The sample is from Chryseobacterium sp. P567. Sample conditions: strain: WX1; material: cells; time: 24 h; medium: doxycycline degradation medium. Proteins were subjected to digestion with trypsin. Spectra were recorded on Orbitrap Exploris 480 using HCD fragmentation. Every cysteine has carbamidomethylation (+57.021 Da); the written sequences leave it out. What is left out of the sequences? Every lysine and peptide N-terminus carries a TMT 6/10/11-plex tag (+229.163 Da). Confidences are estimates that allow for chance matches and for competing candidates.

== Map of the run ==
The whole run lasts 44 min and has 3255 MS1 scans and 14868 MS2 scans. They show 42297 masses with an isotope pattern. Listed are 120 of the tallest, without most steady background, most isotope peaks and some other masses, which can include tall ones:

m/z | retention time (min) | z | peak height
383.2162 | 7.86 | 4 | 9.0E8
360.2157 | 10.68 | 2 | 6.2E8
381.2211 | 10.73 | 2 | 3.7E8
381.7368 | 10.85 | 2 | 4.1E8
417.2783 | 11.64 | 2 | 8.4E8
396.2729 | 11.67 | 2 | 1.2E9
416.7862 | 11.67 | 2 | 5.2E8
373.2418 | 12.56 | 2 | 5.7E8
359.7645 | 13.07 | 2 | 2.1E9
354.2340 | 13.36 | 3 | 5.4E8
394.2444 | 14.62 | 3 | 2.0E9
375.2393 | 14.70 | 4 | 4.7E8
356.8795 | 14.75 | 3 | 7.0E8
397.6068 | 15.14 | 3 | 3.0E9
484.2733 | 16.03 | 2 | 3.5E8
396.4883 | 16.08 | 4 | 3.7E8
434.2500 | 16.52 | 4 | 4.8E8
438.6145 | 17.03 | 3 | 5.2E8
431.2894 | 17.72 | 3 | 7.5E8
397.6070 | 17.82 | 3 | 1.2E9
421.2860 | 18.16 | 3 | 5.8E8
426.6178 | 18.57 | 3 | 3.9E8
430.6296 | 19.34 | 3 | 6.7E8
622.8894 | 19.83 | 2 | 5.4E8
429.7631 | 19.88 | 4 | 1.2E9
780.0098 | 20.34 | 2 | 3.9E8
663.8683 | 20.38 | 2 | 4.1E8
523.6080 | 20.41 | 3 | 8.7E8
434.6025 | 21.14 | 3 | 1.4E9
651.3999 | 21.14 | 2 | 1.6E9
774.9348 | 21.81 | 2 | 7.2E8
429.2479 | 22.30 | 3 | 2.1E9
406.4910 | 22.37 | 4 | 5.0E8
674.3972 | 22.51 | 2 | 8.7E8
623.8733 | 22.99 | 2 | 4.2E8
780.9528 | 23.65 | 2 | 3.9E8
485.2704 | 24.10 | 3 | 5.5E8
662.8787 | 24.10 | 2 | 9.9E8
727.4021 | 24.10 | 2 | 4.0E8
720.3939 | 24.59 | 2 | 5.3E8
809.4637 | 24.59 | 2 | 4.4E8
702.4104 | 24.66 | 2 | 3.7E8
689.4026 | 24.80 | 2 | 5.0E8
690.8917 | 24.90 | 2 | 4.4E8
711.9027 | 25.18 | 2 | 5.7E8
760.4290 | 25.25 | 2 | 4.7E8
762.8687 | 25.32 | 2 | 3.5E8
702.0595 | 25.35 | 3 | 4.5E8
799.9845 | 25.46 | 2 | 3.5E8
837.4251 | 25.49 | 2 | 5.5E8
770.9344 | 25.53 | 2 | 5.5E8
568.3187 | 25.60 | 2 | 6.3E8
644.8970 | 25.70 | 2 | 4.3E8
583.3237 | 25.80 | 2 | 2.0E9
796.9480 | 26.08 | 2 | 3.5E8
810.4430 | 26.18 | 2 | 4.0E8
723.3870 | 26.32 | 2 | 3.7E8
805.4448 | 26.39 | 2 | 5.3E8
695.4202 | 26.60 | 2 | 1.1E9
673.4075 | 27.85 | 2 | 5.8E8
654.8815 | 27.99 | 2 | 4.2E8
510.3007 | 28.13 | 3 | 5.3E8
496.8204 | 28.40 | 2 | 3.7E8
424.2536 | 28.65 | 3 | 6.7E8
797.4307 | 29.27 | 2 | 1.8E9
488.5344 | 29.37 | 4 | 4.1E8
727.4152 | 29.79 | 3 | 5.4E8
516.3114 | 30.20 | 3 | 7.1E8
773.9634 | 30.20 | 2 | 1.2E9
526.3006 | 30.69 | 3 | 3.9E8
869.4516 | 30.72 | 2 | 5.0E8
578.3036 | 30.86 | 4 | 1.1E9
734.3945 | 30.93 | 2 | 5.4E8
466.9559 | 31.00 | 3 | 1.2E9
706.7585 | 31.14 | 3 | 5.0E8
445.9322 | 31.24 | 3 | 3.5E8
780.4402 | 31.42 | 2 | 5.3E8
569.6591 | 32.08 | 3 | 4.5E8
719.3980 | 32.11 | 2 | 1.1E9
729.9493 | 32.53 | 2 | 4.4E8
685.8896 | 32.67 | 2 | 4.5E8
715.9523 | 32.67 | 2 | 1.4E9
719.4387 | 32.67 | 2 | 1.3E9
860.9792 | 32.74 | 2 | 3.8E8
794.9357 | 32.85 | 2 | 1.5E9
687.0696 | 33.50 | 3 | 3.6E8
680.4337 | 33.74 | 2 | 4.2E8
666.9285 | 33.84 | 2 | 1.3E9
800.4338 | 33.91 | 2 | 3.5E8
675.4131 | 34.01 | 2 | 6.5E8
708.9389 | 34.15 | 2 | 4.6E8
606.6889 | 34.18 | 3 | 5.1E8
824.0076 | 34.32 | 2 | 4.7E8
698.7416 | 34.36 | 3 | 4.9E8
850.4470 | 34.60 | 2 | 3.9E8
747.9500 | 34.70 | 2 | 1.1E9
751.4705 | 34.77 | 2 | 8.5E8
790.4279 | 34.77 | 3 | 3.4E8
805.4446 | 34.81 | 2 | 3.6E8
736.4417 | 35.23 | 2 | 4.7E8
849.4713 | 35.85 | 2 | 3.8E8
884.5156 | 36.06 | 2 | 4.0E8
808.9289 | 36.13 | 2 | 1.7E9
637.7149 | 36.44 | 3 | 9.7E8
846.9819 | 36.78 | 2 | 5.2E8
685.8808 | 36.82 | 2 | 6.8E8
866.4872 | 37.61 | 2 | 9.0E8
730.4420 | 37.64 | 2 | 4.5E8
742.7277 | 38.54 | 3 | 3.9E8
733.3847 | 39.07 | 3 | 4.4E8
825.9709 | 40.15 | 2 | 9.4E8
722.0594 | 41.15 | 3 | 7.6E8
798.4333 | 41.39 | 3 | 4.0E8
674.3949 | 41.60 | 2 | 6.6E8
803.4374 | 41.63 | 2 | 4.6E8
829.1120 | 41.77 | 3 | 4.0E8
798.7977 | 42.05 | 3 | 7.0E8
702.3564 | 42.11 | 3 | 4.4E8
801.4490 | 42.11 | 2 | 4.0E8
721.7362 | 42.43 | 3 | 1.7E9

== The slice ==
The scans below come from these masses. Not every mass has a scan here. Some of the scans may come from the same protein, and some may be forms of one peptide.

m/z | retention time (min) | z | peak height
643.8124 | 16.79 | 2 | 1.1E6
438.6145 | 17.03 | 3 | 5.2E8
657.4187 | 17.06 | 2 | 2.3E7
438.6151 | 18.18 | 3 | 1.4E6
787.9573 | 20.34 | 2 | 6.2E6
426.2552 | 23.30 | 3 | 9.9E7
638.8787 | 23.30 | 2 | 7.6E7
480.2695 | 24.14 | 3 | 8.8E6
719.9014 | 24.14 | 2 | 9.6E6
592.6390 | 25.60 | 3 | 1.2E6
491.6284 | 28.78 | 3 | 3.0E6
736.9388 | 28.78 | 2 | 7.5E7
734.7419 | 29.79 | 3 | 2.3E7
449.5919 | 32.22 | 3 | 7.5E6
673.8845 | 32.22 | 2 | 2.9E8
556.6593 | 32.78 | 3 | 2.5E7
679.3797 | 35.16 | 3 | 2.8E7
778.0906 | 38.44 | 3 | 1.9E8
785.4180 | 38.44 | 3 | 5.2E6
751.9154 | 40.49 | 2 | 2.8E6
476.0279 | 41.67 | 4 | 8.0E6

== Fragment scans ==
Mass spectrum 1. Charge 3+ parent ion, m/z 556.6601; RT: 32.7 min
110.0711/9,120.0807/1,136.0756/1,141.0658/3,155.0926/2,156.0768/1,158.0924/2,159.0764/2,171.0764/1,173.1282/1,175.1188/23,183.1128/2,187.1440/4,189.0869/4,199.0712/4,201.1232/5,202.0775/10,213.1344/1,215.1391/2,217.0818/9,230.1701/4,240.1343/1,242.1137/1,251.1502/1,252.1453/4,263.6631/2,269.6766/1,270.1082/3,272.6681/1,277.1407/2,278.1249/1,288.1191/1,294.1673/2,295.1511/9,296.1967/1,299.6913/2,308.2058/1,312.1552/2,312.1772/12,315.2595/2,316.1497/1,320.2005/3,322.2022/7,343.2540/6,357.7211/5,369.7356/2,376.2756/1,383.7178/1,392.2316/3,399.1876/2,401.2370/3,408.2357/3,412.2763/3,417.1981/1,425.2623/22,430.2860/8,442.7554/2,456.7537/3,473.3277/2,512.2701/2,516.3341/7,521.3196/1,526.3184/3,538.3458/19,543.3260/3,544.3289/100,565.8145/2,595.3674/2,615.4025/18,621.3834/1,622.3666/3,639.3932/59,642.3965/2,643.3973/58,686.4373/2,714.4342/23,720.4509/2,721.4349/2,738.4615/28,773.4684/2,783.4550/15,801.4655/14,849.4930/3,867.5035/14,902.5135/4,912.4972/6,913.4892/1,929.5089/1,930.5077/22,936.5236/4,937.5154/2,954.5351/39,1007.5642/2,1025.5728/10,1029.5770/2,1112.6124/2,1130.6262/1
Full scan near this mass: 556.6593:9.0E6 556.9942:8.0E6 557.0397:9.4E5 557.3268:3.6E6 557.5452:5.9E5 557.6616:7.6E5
Interpretation: LSNVASEVTLIHR
Probability: 99%
What each peak is:
544.3289,b3
639.3932,y5
643.3973,b4
954.5351,y8
738.4615,y6
714.4342,b5
175.1188,y1
425.2623,y3
930.5077,b7
538.3458,y4
615.4025,a4
783.4550,b6-H2O
867.5035,y7
801.4655,b6
312.1772,y2
1025.5728,y9
110.0711,imm. H
295.1511,y2-NH3
217.0818,int(SE)
430.2860,b2
516.3341,a3
343.2540,b1
912.4972,b7-H2O
201.1232,int(VT)
187.1440,int(TL-CO)
902.5135,a7
189.0869,int(SE-CO)
199.0712,int(SE-H2O)
230.1701,whole tag
936.5236,y8-H2O
526.3184,b3-H2O
622.3666,y5-NH3
320.2005,y5++
412.2763,b2-H2O
408.2357,y3-NH3
849.4930,y7-H2O
270.1082,int(ASE-H2O)
141.0658,int(AS-H2O)
183.1128,int(VT-H2O)
937.5154,y8-NH3
159.0764,int(AS)
1112.6124,b9-H2O
1029.5770,b8
215.1391,int(TL)
369.7356,y6++
315.2595,a1
158.0924,y1-NH3
686.4373,a5
1007.5642,y9-H2O
721.4349,y6-NH3
294.1673,y2-H2O
720.4509,y6-H2O
773.4684,a6
913.4892,b7-NH3
173.1282,int(VT-CO)
251.1502,int(IH)
417.1981,int(SEVT)
269.6766,y4++
621.3834,y5-H2O
316.1497,int(SEV)
213.1344,y3++
288.1191,int(ASE)
1130.6262,b9
521.3196,y4-NH3

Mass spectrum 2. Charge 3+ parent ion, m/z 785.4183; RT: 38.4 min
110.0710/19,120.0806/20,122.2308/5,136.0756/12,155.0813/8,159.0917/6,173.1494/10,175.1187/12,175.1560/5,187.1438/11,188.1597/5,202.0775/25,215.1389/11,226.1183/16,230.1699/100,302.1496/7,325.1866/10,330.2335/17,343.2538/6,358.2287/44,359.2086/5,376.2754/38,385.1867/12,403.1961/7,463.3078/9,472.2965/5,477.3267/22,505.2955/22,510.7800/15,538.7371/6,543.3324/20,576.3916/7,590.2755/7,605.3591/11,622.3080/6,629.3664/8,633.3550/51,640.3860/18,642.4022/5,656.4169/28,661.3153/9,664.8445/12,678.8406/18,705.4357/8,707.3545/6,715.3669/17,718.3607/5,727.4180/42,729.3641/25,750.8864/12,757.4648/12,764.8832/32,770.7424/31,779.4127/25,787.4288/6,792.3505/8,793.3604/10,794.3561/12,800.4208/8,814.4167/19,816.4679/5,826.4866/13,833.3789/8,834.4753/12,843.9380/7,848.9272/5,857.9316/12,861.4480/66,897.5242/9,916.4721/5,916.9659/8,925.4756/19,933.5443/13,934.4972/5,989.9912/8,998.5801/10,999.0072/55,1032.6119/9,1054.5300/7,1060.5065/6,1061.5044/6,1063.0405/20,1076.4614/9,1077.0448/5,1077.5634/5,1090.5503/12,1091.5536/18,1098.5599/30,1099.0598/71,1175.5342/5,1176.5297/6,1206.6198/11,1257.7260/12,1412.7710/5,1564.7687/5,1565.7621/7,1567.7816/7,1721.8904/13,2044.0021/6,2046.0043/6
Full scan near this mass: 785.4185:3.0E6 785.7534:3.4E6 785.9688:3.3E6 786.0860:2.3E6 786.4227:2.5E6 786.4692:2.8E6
Interpretation: QFQPGFTLGETAVSYTK + a sodium ion in place of a proton (+21.982 Da) (site open)
Probability: 90%
What each peak is:
230.1699,whole tag
861.4480,y14++
999.0072,y16++
633.3550,b3
358.2287,b1
727.4180,y4
376.2754,y1
779.4127,precursor-H2O+++
477.3267,y2
505.2955,b2
120.0806,imm. F
925.4756,y15++
640.3860,y3
330.2335,a1
1721.8904,y14
826.4866,y5
136.0756,imm. Y
605.3591,a3
1206.6198,y9
998.5801,y7
897.5242,y6
916.9659,y15-NH3++
302.1496,int(PGF)
403.1961,int(PGFT)
787.4288,b5
934.4972,b6

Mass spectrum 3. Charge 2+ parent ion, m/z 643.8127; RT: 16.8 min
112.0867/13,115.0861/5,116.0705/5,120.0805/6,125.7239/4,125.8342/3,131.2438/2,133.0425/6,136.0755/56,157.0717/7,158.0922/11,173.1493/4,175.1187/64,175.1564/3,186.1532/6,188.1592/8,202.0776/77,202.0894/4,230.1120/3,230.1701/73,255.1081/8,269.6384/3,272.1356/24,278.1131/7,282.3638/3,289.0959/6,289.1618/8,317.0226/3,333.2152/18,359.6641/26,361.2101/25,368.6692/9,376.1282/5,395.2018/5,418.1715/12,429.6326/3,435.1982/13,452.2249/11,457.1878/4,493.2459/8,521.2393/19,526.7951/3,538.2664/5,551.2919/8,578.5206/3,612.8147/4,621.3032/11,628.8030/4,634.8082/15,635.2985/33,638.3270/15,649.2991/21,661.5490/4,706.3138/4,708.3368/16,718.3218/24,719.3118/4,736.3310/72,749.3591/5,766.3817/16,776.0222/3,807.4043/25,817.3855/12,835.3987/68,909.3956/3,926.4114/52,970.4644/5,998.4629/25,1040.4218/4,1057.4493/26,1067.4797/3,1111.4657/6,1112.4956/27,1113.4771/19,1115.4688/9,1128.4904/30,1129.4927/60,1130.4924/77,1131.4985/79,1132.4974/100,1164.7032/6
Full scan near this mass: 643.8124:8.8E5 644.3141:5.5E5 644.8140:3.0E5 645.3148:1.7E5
Interpretation: MCQSVYNR
Probability: 99%
What each peak is:
230.1701,whole tag
736.3310,b4
835.3987,b5
175.1187,y1
136.0755,imm. Y
926.4114,y7
635.2985,precursor-NH3++
1112.4956,b7
807.4043,a5
361.2101,b1
998.4629,b6
272.1356,y2-NH3
718.3218,b4-H2O
649.2991,b3
521.2393,b2
333.2152,a1
766.3817,y6
708.3368,a4
638.3270,y5
634.8082,precursor-H2O++
112.0867,imm. R-NH3
435.1982,y3-NH3
817.3855,b5-H2O
158.0922,y1-NH3
452.2249,y3
621.3032,a3
551.2919,y4
289.1618,y2
493.2459,a2
278.1131,int(YN)
133.0425,imm. C(cam)
289.0959,int(CQ)
970.4644,a6
749.3591,y6-NH3
376.1282,int(CQS)
909.3956,y7-NH3

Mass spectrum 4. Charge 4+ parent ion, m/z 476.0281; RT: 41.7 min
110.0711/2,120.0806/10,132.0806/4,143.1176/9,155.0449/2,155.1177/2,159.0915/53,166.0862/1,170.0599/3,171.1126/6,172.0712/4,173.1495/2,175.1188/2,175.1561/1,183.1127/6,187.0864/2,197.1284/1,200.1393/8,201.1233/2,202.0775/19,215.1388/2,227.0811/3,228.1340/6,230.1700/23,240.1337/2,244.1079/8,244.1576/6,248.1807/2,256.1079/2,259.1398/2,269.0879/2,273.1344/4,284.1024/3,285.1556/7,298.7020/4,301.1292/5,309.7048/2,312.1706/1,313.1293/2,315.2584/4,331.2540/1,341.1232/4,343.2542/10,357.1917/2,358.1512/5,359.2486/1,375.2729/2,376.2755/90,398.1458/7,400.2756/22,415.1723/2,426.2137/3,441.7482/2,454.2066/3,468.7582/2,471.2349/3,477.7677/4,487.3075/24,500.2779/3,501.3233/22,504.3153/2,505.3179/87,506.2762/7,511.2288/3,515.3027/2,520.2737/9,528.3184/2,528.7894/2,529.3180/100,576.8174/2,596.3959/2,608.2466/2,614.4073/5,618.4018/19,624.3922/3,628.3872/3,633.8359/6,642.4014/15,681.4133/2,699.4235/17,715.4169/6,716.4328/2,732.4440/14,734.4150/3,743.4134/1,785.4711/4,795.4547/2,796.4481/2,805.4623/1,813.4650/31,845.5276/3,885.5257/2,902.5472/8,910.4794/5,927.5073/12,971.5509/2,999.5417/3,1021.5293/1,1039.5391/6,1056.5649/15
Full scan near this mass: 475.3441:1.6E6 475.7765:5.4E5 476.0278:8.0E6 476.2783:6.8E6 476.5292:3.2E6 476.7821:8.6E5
Interpretation: LGEIGNWGLNIEK
Probability: 99%
What each peak is:
529.3180,b3
376.2755,y1
505.3179,y2
159.0915,imm. W
813.4650,b6
487.3075,y2-H2O
230.1700,whole tag
400.2756,b2
501.3233,a3
618.4018,y3
699.4235,b5
1056.5649,b8
642.4014,b4
732.4440,y4
343.2542,b1
143.1176,int(IG-CO)
200.1393,int(LN-CO)
244.1079,int(WG)
902.5472,y6
285.1556,int(IGN)
1039.5391,b8-NH3
228.1340,int(LN)
715.4169,y4-NH3
171.1126,int(IG)
244.1576,y2-H2O++
301.1292,int(NW)
358.1512,int(GNW)
614.4073,a4
172.0712,int(GN)
315.2584,a1
785.4711,a6
273.1344,int(NW-CO)
471.2349,int(IGNW)
624.3922,b4-H2O
999.5417,b7
845.5276,y5
415.1723,int(GNWG)
795.4547,b6-H2O
971.5509,a7
681.4133,b5-H2O
885.5257,y6-NH3
309.7048,y3++
357.1917,int(WGL)
359.2486,y1-NH3

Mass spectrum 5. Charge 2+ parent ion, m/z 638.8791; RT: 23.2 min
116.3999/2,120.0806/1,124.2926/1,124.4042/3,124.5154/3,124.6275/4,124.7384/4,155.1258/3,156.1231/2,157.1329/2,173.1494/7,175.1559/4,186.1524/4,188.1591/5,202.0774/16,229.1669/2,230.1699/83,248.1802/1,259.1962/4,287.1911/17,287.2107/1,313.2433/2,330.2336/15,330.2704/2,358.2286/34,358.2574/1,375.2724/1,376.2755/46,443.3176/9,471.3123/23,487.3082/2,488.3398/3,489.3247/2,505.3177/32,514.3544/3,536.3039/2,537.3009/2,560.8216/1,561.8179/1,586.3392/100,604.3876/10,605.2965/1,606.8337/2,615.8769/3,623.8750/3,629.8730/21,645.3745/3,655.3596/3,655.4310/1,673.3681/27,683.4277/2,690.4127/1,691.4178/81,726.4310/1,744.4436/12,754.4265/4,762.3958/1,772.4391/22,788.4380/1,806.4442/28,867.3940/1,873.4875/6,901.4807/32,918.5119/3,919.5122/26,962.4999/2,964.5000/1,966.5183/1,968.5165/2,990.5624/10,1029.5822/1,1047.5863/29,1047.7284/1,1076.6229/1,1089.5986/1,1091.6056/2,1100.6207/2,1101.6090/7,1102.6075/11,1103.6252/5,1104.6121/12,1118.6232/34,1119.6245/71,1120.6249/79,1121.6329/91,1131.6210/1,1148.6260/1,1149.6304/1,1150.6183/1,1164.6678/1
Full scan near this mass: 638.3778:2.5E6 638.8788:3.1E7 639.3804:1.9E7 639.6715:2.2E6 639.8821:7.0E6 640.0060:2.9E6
Interpretation: GALDSVEK
Probability: 99%
What each peak is:
586.3392,b4
230.1699,whole tag
691.4178,y4
376.2755,y1
358.2286,b2
901.4807,b7
505.3177,y2
806.4442,y5
673.3681,b5
471.3123,b3
772.4391,b6
629.8730,precursor-H2O++
287.1911,b1
330.2336,a2
744.4436,a6
604.3876,y3
990.5624,y7
443.3176,a3
873.4875,a7
754.4265,b6-H2O
259.1962,a1
655.3596,b5-H2O
645.3745,a5
487.3082,y2-H2O
788.4380,y5-H2O

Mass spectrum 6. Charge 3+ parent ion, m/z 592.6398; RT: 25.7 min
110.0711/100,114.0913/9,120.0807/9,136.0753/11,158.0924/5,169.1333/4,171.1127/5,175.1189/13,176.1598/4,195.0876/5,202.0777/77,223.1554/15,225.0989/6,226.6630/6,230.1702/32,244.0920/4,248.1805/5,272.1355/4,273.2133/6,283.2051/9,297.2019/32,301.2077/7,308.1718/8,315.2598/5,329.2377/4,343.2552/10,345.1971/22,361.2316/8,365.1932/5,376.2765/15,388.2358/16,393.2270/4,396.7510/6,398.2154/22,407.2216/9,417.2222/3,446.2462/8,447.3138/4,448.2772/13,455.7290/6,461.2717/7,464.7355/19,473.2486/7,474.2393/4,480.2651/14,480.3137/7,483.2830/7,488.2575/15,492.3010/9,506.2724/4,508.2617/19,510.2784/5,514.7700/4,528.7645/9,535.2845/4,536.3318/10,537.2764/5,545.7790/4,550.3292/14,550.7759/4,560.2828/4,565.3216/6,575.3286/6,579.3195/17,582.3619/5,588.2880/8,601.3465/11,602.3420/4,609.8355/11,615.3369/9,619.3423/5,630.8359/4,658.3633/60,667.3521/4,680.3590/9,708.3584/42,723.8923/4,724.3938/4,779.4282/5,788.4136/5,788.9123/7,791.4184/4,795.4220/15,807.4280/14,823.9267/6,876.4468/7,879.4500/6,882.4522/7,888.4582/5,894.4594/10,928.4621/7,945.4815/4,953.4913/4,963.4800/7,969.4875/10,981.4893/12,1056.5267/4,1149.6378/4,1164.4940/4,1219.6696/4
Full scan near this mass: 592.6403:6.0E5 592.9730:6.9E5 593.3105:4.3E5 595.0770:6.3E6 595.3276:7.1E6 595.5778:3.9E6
Interpretation: AFMEVSSHGIAQNR
Probability: 99%
What each peak is:
110.0711,imm. H
658.3633,y6
708.3584,b4
230.1702,whole tag
398.2154,y7++
579.3195,b3
795.4220,y7
488.2575,y4
807.4280,b5
448.2772,b2
175.1189,y1
981.4893,b7
601.3465,y5
894.4594,b6
969.4875,y9
120.0807,imm. F
588.2880,b9++
308.1718,int(HGI)
882.4522,y8
963.4800,b7-H2O
876.4468,b6-H2O
301.2077,b1
273.2133,a1
225.0989,int(SH)
888.4582,precursor++
171.1127,int(GI)
158.0924,y1-NH3
195.0876,int(HG)
779.4282,a5
550.7759,b8-H2O++
272.1355,y2-NH3
953.4913,a7
417.2222,y3

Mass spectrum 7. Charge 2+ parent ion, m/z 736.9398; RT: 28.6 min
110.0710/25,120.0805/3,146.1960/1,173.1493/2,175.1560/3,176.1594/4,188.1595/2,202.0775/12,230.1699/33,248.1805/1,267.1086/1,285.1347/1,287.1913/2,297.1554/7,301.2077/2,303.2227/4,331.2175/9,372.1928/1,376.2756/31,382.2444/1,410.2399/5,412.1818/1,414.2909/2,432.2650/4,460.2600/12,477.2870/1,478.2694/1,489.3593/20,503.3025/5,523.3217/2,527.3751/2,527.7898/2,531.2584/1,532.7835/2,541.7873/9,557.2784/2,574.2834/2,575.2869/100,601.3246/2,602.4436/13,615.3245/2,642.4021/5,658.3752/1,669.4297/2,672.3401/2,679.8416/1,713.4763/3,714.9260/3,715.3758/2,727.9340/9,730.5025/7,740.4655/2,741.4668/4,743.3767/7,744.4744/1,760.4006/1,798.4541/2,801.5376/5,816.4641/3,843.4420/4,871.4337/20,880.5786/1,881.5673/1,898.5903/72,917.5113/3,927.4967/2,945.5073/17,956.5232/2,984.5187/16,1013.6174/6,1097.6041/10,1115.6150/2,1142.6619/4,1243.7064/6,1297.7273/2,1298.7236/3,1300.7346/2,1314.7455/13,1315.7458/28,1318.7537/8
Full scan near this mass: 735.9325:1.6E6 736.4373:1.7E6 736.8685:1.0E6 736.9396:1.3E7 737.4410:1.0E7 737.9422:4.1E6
Interpretation: TEDPAQIIK
Probability: 99%
What each peak is:
575.2869,b3
898.5903,y6
230.1699,whole tag
376.2756,y1
871.4337,b6
489.3593,y2
984.5187,b7
602.4436,y3
460.2600,b2
1097.6041,b8
727.9340,precursor-H2O++
331.2175,b1
730.5025,y4
743.3767,b5
297.1554,int(PAQ)
1013.6174,y7
410.2399,int(PAQI)
801.5376,y5
843.4420,a6
1142.6619,y8
303.2227,a1
432.2650,a2
713.4763,y4-NH3
956.5232,a7
672.3401,b4
557.2784,b3-H2O
523.3217,int(PAQII)
412.1818,int(DPAQ)
881.5673,y6-NH3

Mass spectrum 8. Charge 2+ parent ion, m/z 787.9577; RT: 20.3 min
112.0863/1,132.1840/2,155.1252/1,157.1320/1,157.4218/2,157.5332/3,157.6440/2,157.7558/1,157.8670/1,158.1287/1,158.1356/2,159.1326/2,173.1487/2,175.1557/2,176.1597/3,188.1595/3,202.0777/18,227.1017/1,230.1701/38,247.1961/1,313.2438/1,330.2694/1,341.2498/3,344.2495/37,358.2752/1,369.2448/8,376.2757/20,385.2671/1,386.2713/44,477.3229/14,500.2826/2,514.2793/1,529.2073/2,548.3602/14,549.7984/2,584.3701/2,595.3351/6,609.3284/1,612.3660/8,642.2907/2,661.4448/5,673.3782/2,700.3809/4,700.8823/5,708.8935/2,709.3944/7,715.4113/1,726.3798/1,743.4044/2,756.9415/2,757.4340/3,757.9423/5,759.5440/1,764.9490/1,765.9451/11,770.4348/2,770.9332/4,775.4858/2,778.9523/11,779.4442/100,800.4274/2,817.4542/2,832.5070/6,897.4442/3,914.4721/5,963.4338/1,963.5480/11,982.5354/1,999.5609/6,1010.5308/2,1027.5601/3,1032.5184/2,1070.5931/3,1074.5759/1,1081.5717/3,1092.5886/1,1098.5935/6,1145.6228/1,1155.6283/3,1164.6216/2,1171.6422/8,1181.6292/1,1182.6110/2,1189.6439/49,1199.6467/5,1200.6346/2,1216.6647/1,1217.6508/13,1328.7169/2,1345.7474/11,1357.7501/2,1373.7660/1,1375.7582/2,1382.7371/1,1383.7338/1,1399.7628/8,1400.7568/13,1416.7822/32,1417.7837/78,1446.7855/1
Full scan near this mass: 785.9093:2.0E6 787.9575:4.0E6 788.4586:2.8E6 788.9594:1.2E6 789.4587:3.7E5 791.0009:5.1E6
Interpretation: RPEMGNIATK
Probability: 99%
What each peak is:
779.4442,precursor-NH3++
1189.6439,y9
386.2713,b1
230.1701,whole tag
376.2757,y1
477.3229,y2
548.3602,y3
963.5480,y7
778.9523,precursor-H2O++
612.3660,b3
1171.6422,y9-H2O
1098.5935,b8
832.5070,y6
999.5609,a7
914.4721,b6
661.4448,y4
1199.6467,b9
1027.5601,b7
1070.5931,a8
897.4442,b6-NH3
1081.5717,b8-NH3
584.3701,a3
642.2907,int(PEMGNI)
549.7984,b8++
1010.5308,b7-NH3
775.4858,y5
1182.6110,b9-NH3
800.4274,b5
743.4044,b4
529.2073,int(PEMGN)
1181.6292,b9-H2O
1074.5759,y8-H2O
358.2752,a1
1092.5886,y8
514.2793,b7++
112.0863,imm. R-NH3
726.3798,b4-NH3
715.4113,a4
227.1017,int(PE)

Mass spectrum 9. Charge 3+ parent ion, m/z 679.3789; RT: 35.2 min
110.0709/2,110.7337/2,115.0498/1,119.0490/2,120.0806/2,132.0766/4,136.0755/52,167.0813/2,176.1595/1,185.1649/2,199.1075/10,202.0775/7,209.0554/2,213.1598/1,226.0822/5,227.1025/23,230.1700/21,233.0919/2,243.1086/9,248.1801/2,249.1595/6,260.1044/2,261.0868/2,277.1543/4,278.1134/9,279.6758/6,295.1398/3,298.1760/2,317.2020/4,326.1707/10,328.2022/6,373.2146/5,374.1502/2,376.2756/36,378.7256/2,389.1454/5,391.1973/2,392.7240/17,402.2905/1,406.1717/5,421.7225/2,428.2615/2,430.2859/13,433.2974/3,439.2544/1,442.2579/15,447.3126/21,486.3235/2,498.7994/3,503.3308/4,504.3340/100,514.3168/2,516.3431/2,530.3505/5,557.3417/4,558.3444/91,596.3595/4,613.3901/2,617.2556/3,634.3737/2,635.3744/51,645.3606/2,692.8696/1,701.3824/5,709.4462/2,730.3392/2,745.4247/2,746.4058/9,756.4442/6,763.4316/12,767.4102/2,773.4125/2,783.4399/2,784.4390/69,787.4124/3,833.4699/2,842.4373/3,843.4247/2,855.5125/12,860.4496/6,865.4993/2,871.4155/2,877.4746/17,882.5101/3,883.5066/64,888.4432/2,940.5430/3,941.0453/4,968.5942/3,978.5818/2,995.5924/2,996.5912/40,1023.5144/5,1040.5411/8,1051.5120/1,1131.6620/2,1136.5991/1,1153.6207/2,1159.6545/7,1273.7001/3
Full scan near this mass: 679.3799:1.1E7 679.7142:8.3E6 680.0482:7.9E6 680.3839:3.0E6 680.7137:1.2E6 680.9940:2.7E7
Interpretation: SLQPEVLYNQMGAK
Probability: 99%
What each peak is:
504.3340,y3
558.3444,b3
784.4390,b5
883.5066,b6
136.0755,imm. Y
635.3744,y4
996.5912,b7
376.2756,y1
227.1025,int(PE)
447.3126,y2
230.1700,whole tag
877.4746,y6
430.2859,b2
763.4316,y5
855.5125,a6
199.1075,int(PE-CO)
326.1707,int(PEV)
746.4058,y5-NH3
243.1086,int(NQ)
278.1134,int(YN)
1040.5411,y7
1159.6545,b8
756.4442,a5
860.4496,y6-NH3
249.1595,int(LY-CO)
530.3505,a3
406.1717,int(YNQ)
1023.5144,y7-NH3
317.2020,b1
277.1543,int(LY)
1273.7001,b9
968.5942,a7
260.1044,int(QM)
865.4993,b6-H2O
486.3235,y3-H2O
1153.6207,y8
391.1973,int(LYN)
978.5818,b7-H2O
1131.6620,a8
374.1502,int(NQM)
767.4102,b5-NH3
185.1649,int(VL-CO)
213.1598,int(VL)
439.2544,int(PEVL)
1136.5991,y8-NH3
402.2905,a2

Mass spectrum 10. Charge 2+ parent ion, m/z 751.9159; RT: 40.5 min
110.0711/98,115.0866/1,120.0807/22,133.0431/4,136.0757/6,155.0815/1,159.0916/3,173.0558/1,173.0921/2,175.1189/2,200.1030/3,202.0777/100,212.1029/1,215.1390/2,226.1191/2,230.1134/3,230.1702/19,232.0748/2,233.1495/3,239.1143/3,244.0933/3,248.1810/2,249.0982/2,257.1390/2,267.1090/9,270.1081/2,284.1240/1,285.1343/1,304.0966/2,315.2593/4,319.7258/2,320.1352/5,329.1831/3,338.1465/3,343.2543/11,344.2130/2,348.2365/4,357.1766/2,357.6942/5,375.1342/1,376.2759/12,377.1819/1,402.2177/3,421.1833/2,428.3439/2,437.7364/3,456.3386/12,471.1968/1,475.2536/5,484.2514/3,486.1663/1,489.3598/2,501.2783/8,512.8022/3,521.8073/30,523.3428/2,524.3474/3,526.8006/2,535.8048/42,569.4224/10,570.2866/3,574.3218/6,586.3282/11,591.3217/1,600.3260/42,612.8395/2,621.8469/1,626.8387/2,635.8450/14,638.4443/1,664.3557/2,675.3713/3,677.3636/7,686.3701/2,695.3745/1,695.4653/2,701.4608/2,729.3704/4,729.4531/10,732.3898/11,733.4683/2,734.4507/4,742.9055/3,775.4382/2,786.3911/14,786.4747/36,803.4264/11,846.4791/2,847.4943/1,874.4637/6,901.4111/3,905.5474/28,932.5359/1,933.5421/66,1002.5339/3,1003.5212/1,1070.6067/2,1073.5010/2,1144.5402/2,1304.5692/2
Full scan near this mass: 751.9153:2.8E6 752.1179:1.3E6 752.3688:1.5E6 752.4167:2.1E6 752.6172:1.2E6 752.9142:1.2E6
Interpretation: LILCGFHEATL
Probability: 99%
What each peak is:
110.0711,imm. H
933.5421,b6
600.3260,b8++
535.8048,b7++
786.4747,b5
905.5474,a6
120.0807,imm. F
230.1702,whole tag
635.8450,b9++
456.3386,b2
343.2543,b1
569.4224,b3
729.4531,b4
267.1090,int(HE)
677.3636,b10-H2O++
320.1352,int(HEA-H2O)
315.2593,a1
133.0431,imm. C(cam)
570.2866,y5
233.1495,y2
239.1143,int(HE-CO)
742.9055,precursor-H2O++
338.1465,int(HEA)
1070.6067,b7
249.0982,int(HE-H2O)
701.4608,a4
257.1390,int(FH-CO)
526.8006,b7-H2O++
626.8387,b9-H2O++
173.0921,int(AT)
428.3439,a2
215.1390,y2-H2O
686.3701,b10++
285.1343,int(FH)
591.3217,b8-H2O++
155.0815,int(AT-H2O)
471.1968,int(GFHE)

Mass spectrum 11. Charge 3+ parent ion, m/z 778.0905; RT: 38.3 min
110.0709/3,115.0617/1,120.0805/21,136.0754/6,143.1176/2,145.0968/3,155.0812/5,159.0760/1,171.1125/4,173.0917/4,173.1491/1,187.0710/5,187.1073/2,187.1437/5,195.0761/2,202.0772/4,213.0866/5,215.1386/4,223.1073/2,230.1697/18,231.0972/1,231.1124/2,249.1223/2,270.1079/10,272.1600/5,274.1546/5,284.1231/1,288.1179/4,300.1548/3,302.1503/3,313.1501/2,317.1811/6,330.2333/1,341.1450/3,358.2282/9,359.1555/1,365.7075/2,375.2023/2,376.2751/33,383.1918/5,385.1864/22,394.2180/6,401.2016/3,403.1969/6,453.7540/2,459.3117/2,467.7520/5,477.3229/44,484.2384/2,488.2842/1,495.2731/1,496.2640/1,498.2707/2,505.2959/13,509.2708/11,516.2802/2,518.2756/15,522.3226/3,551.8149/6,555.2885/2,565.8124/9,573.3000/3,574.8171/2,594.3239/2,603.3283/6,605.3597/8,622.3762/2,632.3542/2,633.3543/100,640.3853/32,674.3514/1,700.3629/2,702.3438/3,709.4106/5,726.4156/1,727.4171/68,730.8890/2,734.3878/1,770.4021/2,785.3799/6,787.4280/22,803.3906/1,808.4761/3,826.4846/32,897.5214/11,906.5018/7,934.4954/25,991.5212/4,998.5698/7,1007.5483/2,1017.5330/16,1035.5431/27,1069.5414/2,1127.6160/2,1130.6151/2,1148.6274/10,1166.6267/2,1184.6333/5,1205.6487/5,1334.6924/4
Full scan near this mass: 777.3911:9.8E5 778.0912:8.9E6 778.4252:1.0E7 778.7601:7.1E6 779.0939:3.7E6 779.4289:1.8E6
Relative to scan 2, the neutral mass is about 21.98 Da lighter. The peaks in common include that scan's b6, y1, y2, y3, y4, y5, y6 and y7. Shifted by that mass: that scan's y9 to 1184.6333.
Interpretation: QFQPGFTLGETAVSYTK
Probability: 99%
What each peak is:
633.3543,b3
727.4171,y4
477.3229,y2
376.2751,y1
640.3853,y3
826.4846,y5
1035.5431,b7
934.4954,b6
787.4280,b5
120.0805,imm. F
230.1697,whole tag
1017.5330,b7-H2O
505.2959,b2
897.5214,y6
1148.6274,b8
270.1079,int(GET-H2O)
358.2282,b1
605.3597,a3
998.5698,y7
906.5018,a6
403.1969,int(PGFT)
136.0754,imm. Y
1184.6333,y9
187.0710,int(GE)
1205.6487,b9
187.1437,int(TL-CO)
155.0812,int(PG)
272.1600,int(TLG)
709.4106,y4-H2O
213.0866,int(ET-H2O)
173.0917,int(TA)
215.1386,int(TL)
288.1179,int(GET)
1334.6924,b10
171.1125,int(LG)
302.1503,int(PGF)
300.1548,int(LGE)
808.4761,y5-H2O
573.3000,int(PGFTLG)
145.0968,int(TA-CO)
401.2016,int(TLGE)
143.1176,int(LG-CO)
187.1073,int(VS)
459.3117,y2-H2O
1130.6151,b8-H2O
1166.6267,y9-H2O
1127.6160,y8
249.1223,int(FT)
1007.5483,a7
231.1124,int(FT-H2O)
516.2802,int(PGFTL)
622.3762,y3-H2O
770.4021,b5-NH3
330.2333,a1
159.0760,int(GE-CO)
359.1555,int(GETA)
231.0972,int(ET)

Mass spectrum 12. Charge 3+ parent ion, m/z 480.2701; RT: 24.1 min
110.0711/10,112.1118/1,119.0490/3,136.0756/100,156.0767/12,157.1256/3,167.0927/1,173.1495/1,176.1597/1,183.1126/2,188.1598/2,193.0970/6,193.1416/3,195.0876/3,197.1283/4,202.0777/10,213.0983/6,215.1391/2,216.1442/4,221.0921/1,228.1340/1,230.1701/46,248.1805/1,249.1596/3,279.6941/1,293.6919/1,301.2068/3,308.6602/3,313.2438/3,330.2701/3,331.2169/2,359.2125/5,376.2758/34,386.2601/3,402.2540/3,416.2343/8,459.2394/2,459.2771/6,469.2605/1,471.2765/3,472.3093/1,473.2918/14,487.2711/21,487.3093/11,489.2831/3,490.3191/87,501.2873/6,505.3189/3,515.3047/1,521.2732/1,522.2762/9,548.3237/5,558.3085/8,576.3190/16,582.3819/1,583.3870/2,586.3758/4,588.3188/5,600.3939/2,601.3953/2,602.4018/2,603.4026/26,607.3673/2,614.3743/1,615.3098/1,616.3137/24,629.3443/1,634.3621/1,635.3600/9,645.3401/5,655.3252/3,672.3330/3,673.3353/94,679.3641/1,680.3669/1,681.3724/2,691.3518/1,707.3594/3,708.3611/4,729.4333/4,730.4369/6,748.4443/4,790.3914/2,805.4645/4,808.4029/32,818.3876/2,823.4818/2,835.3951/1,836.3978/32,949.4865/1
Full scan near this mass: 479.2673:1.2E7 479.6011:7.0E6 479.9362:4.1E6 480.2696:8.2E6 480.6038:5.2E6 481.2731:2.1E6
Interpretation: EGAEGYLNK
Probability: 99%
What each peak is:
136.0756,imm. Y
673.3353,b5
490.3191,y2
230.1701,whole tag
376.2758,y1
808.4029,a6
836.3978,b6
603.4026,y3
616.3137,b4
487.2711,b3
473.2918,y2-NH3
416.2343,b2
459.2771,a3
193.0970,int(GY-CO)
588.3188,a4
359.2125,b1
645.3401,a5
586.3758,y3-NH3
655.3252,b5-H2O
818.3876,b6-H2O
331.2169,a1
823.4818,y5
228.1340,int(LN)
949.4865,b7
472.3093,y2-H2O
221.0921,int(GY)
293.6919,y3-NH3++
469.2605,b3-H2O

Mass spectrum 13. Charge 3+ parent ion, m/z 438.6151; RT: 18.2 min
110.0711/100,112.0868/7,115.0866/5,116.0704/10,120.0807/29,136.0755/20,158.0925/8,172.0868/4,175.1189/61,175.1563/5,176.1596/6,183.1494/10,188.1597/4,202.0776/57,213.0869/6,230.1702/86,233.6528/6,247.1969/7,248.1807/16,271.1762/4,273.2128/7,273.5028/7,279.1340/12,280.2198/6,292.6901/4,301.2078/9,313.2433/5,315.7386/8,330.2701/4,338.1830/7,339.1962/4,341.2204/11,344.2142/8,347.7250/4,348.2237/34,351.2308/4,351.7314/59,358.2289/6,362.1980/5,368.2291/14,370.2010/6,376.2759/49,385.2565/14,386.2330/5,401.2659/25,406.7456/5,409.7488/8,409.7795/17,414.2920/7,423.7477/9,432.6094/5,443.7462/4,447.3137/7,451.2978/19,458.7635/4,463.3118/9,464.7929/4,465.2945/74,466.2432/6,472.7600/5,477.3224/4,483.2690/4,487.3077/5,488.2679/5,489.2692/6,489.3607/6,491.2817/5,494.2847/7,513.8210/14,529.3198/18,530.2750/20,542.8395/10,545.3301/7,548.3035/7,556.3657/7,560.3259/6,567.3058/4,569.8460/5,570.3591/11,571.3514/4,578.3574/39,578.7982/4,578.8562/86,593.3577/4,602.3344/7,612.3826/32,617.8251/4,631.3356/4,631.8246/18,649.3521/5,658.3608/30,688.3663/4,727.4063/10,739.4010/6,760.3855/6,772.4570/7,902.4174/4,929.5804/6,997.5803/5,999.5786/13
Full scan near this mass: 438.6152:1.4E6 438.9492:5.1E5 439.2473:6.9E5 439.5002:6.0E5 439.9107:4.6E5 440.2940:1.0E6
Interpretation: KDVQPIR
Probability: 95%
What each peak is:
230.1702,whole tag
465.2945,b4++
175.1189,y1
351.7314,b2++
612.3826,y5
401.2659,b3++
513.8210,b5++
368.2291,y3-NH3
385.2565,y3
570.3591,b6++
727.4063,y6
158.0925,y1-NH3
112.0868,imm. R-NH3
929.5804,b4
432.6094,precursor-H2O+++
271.1762,y2-NH3

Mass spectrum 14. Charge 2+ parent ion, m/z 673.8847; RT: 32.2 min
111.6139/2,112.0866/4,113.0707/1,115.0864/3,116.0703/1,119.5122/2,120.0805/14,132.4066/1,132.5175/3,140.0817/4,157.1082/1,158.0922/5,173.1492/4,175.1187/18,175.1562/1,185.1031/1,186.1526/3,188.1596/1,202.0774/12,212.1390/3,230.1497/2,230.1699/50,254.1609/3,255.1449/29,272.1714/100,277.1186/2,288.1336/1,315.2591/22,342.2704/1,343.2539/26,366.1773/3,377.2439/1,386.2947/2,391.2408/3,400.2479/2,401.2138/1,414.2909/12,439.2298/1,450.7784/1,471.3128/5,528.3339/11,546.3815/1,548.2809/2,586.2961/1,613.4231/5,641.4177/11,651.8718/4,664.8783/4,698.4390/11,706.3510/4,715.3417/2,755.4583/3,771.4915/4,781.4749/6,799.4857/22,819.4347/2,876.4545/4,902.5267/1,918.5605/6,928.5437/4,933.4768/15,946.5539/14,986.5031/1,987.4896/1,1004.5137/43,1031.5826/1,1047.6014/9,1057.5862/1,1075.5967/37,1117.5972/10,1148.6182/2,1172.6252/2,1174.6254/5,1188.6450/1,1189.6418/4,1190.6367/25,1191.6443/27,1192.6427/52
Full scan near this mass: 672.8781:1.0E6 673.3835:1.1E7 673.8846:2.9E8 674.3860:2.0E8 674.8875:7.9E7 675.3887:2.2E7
Interpretation: IAGGLGTFEPR
Probability: 99%
What each peak is:
272.1714,y2
230.1699,whole tag
1004.5137,y10
1075.5967,b9
255.1449,y2-NH3
343.2539,b1
799.4857,b7
315.2591,a1
175.1187,y1
933.4768,y9
120.0805,imm. F
946.5539,b8
414.2909,b2
528.3339,b4
698.4390,b6
641.4177,b5
1047.6014,a9
781.4749,b7-H2O
918.5605,a8
158.0922,y1-NH3
471.3128,b3
613.4231,a5
112.0866,imm. R-NH3
664.8783,precursor-H2O++
771.4915,a7
706.3510,y6
876.4545,y8
928.5437,b8-H2O
254.1609,y2-H2O
277.1186,int(FE)
386.2947,a2
548.2809,y4
819.4347,y7
401.2138,y3
1057.5862,b9-H2O
157.1082,y1-H2O
986.5031,y10-H2O
987.4896,y10-NH3

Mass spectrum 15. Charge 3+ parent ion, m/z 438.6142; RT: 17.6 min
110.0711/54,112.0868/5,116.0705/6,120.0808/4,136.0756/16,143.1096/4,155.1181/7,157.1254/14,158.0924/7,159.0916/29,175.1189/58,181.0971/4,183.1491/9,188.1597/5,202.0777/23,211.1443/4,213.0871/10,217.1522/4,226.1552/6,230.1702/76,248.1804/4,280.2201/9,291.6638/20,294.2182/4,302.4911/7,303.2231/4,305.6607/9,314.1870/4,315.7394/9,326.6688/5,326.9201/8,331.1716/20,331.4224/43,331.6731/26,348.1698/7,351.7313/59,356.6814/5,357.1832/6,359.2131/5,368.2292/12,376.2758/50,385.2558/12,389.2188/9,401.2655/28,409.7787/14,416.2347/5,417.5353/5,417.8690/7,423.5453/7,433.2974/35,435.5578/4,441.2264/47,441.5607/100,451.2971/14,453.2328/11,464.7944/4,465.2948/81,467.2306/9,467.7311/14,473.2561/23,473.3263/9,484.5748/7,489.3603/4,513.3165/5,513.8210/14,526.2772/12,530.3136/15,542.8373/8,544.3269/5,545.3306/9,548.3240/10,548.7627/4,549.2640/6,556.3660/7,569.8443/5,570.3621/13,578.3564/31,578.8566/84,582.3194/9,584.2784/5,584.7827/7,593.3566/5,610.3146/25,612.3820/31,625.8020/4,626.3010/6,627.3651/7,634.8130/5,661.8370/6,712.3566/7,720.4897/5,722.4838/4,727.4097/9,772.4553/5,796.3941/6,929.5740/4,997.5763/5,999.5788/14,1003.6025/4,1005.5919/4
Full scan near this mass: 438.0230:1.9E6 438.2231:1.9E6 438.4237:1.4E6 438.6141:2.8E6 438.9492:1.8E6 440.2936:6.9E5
Same precursor as scan 13. Shared peaks include that scan's b4, b4++, b5++, b6++, y1, y3, y5 and y6.
Interpretation: KDVQPIR
Probability: 99%
What each peak is:
465.2948,b4++
230.1702,whole tag
351.7313,b2++
175.1189,y1
612.3820,y5
401.2655,b3++
513.8210,b5++
570.3621,b6++
368.2292,y3-NH3
385.2558,y3
727.4097,y6
158.0924,y1-NH3
112.0868,imm. R-NH3
513.3165,y4
929.5740,b4
294.2182,b1++

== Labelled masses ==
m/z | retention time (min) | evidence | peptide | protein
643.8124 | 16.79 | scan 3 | MCQSVYNR | Ferredoxin--NADP reductase (A0A411DQ48)
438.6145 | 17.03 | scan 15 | KDVQPIR | PorT family protein (A0A411DMS7)
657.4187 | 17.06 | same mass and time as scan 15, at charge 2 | KDVQPIR | PorT family protein (A0A411DMS7)
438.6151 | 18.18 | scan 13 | KDVQPIR | PorT family protein (A0A411DMS7)
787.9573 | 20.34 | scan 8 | RPEMGNIATK | murE
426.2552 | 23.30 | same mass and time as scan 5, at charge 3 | GALDSVEK | Ferredoxin--NADP reductase (A0A411DQ48)
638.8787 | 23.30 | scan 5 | GALDSVEK | Ferredoxin--NADP reductase (A0A411DQ48)
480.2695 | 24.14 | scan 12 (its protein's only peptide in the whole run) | EGAEGYLNK | DNA-binding response regulator (A0A1Z3VZ97) (rests on one peptide)
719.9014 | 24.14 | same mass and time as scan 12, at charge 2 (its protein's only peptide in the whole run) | EGAEGYLNK | DNA-binding response regulator (A0A1Z3VZ97) (rests on one peptide)
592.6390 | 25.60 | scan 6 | AFMEVSSHGIAQNR | murE
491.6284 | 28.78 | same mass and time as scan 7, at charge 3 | TEDPAQIIK | murE
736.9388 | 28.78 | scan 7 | TEDPAQIIK | murE
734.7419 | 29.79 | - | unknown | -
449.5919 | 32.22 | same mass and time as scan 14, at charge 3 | IAGGLGTFEPR | Ferredoxin--NADP reductase (A0A411DQ48)
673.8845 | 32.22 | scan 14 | IAGGLGTFEPR | Ferredoxin--NADP reductase (A0A411DQ48)
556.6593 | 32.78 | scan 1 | LSNVASEVTLIHR | Ferredoxin--NADP reductase (A0A411DQ48)
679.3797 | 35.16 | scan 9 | SLQPEVLYNQMGAK | PorT family protein (A0A411DMS7)
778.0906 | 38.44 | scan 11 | QFQPGFTLGETAVSYTK | Ferredoxin--NADP reductase (A0A411DQ48)
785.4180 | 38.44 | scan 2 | QFQPGFTLGETAVSYTK with a sodium ion in place of a proton (+21.982 Da) (unlocalised) | Ferredoxin--NADP reductase (A0A411DQ48)
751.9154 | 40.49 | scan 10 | LILCGFHEATL | Ferredoxin--NADP reductase (A0A411DQ48)
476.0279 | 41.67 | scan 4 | LGEIGNWGLNIEK | Ferredoxin--NADP reductase (A0A411DQ48)

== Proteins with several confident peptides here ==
- Scans 1, 2, 3, 4, 5, 10, 11 and 14: 7 peptides of Ferredoxin--NADP reductase (EU348_15390, A0A411DQ48, Chryseobacterium indologenes). These scans cover residues 75-91, 114-124, 170-182, 188-195, 252-264 and 297-315 of its 351 residues.
- Scans 6, 7 and 8: 3 peptides of UDP-N-acetylmuramoyl-L-alanyl-D-glutamate--2,6-diaminopimelate ligase (murE, A0A411DSB2, Chryseobacterium indologenes). These scans cover residues 175-188, 383-392 and 406-414 of its 486 residues.
- Scans 9, 13 and 15: 2 peptides of PorT family protein (EU348_10875, A0A411DMS7, Chryseobacterium indologenes). These scans cover residues 37-43 and 84-97 of its 239 residues.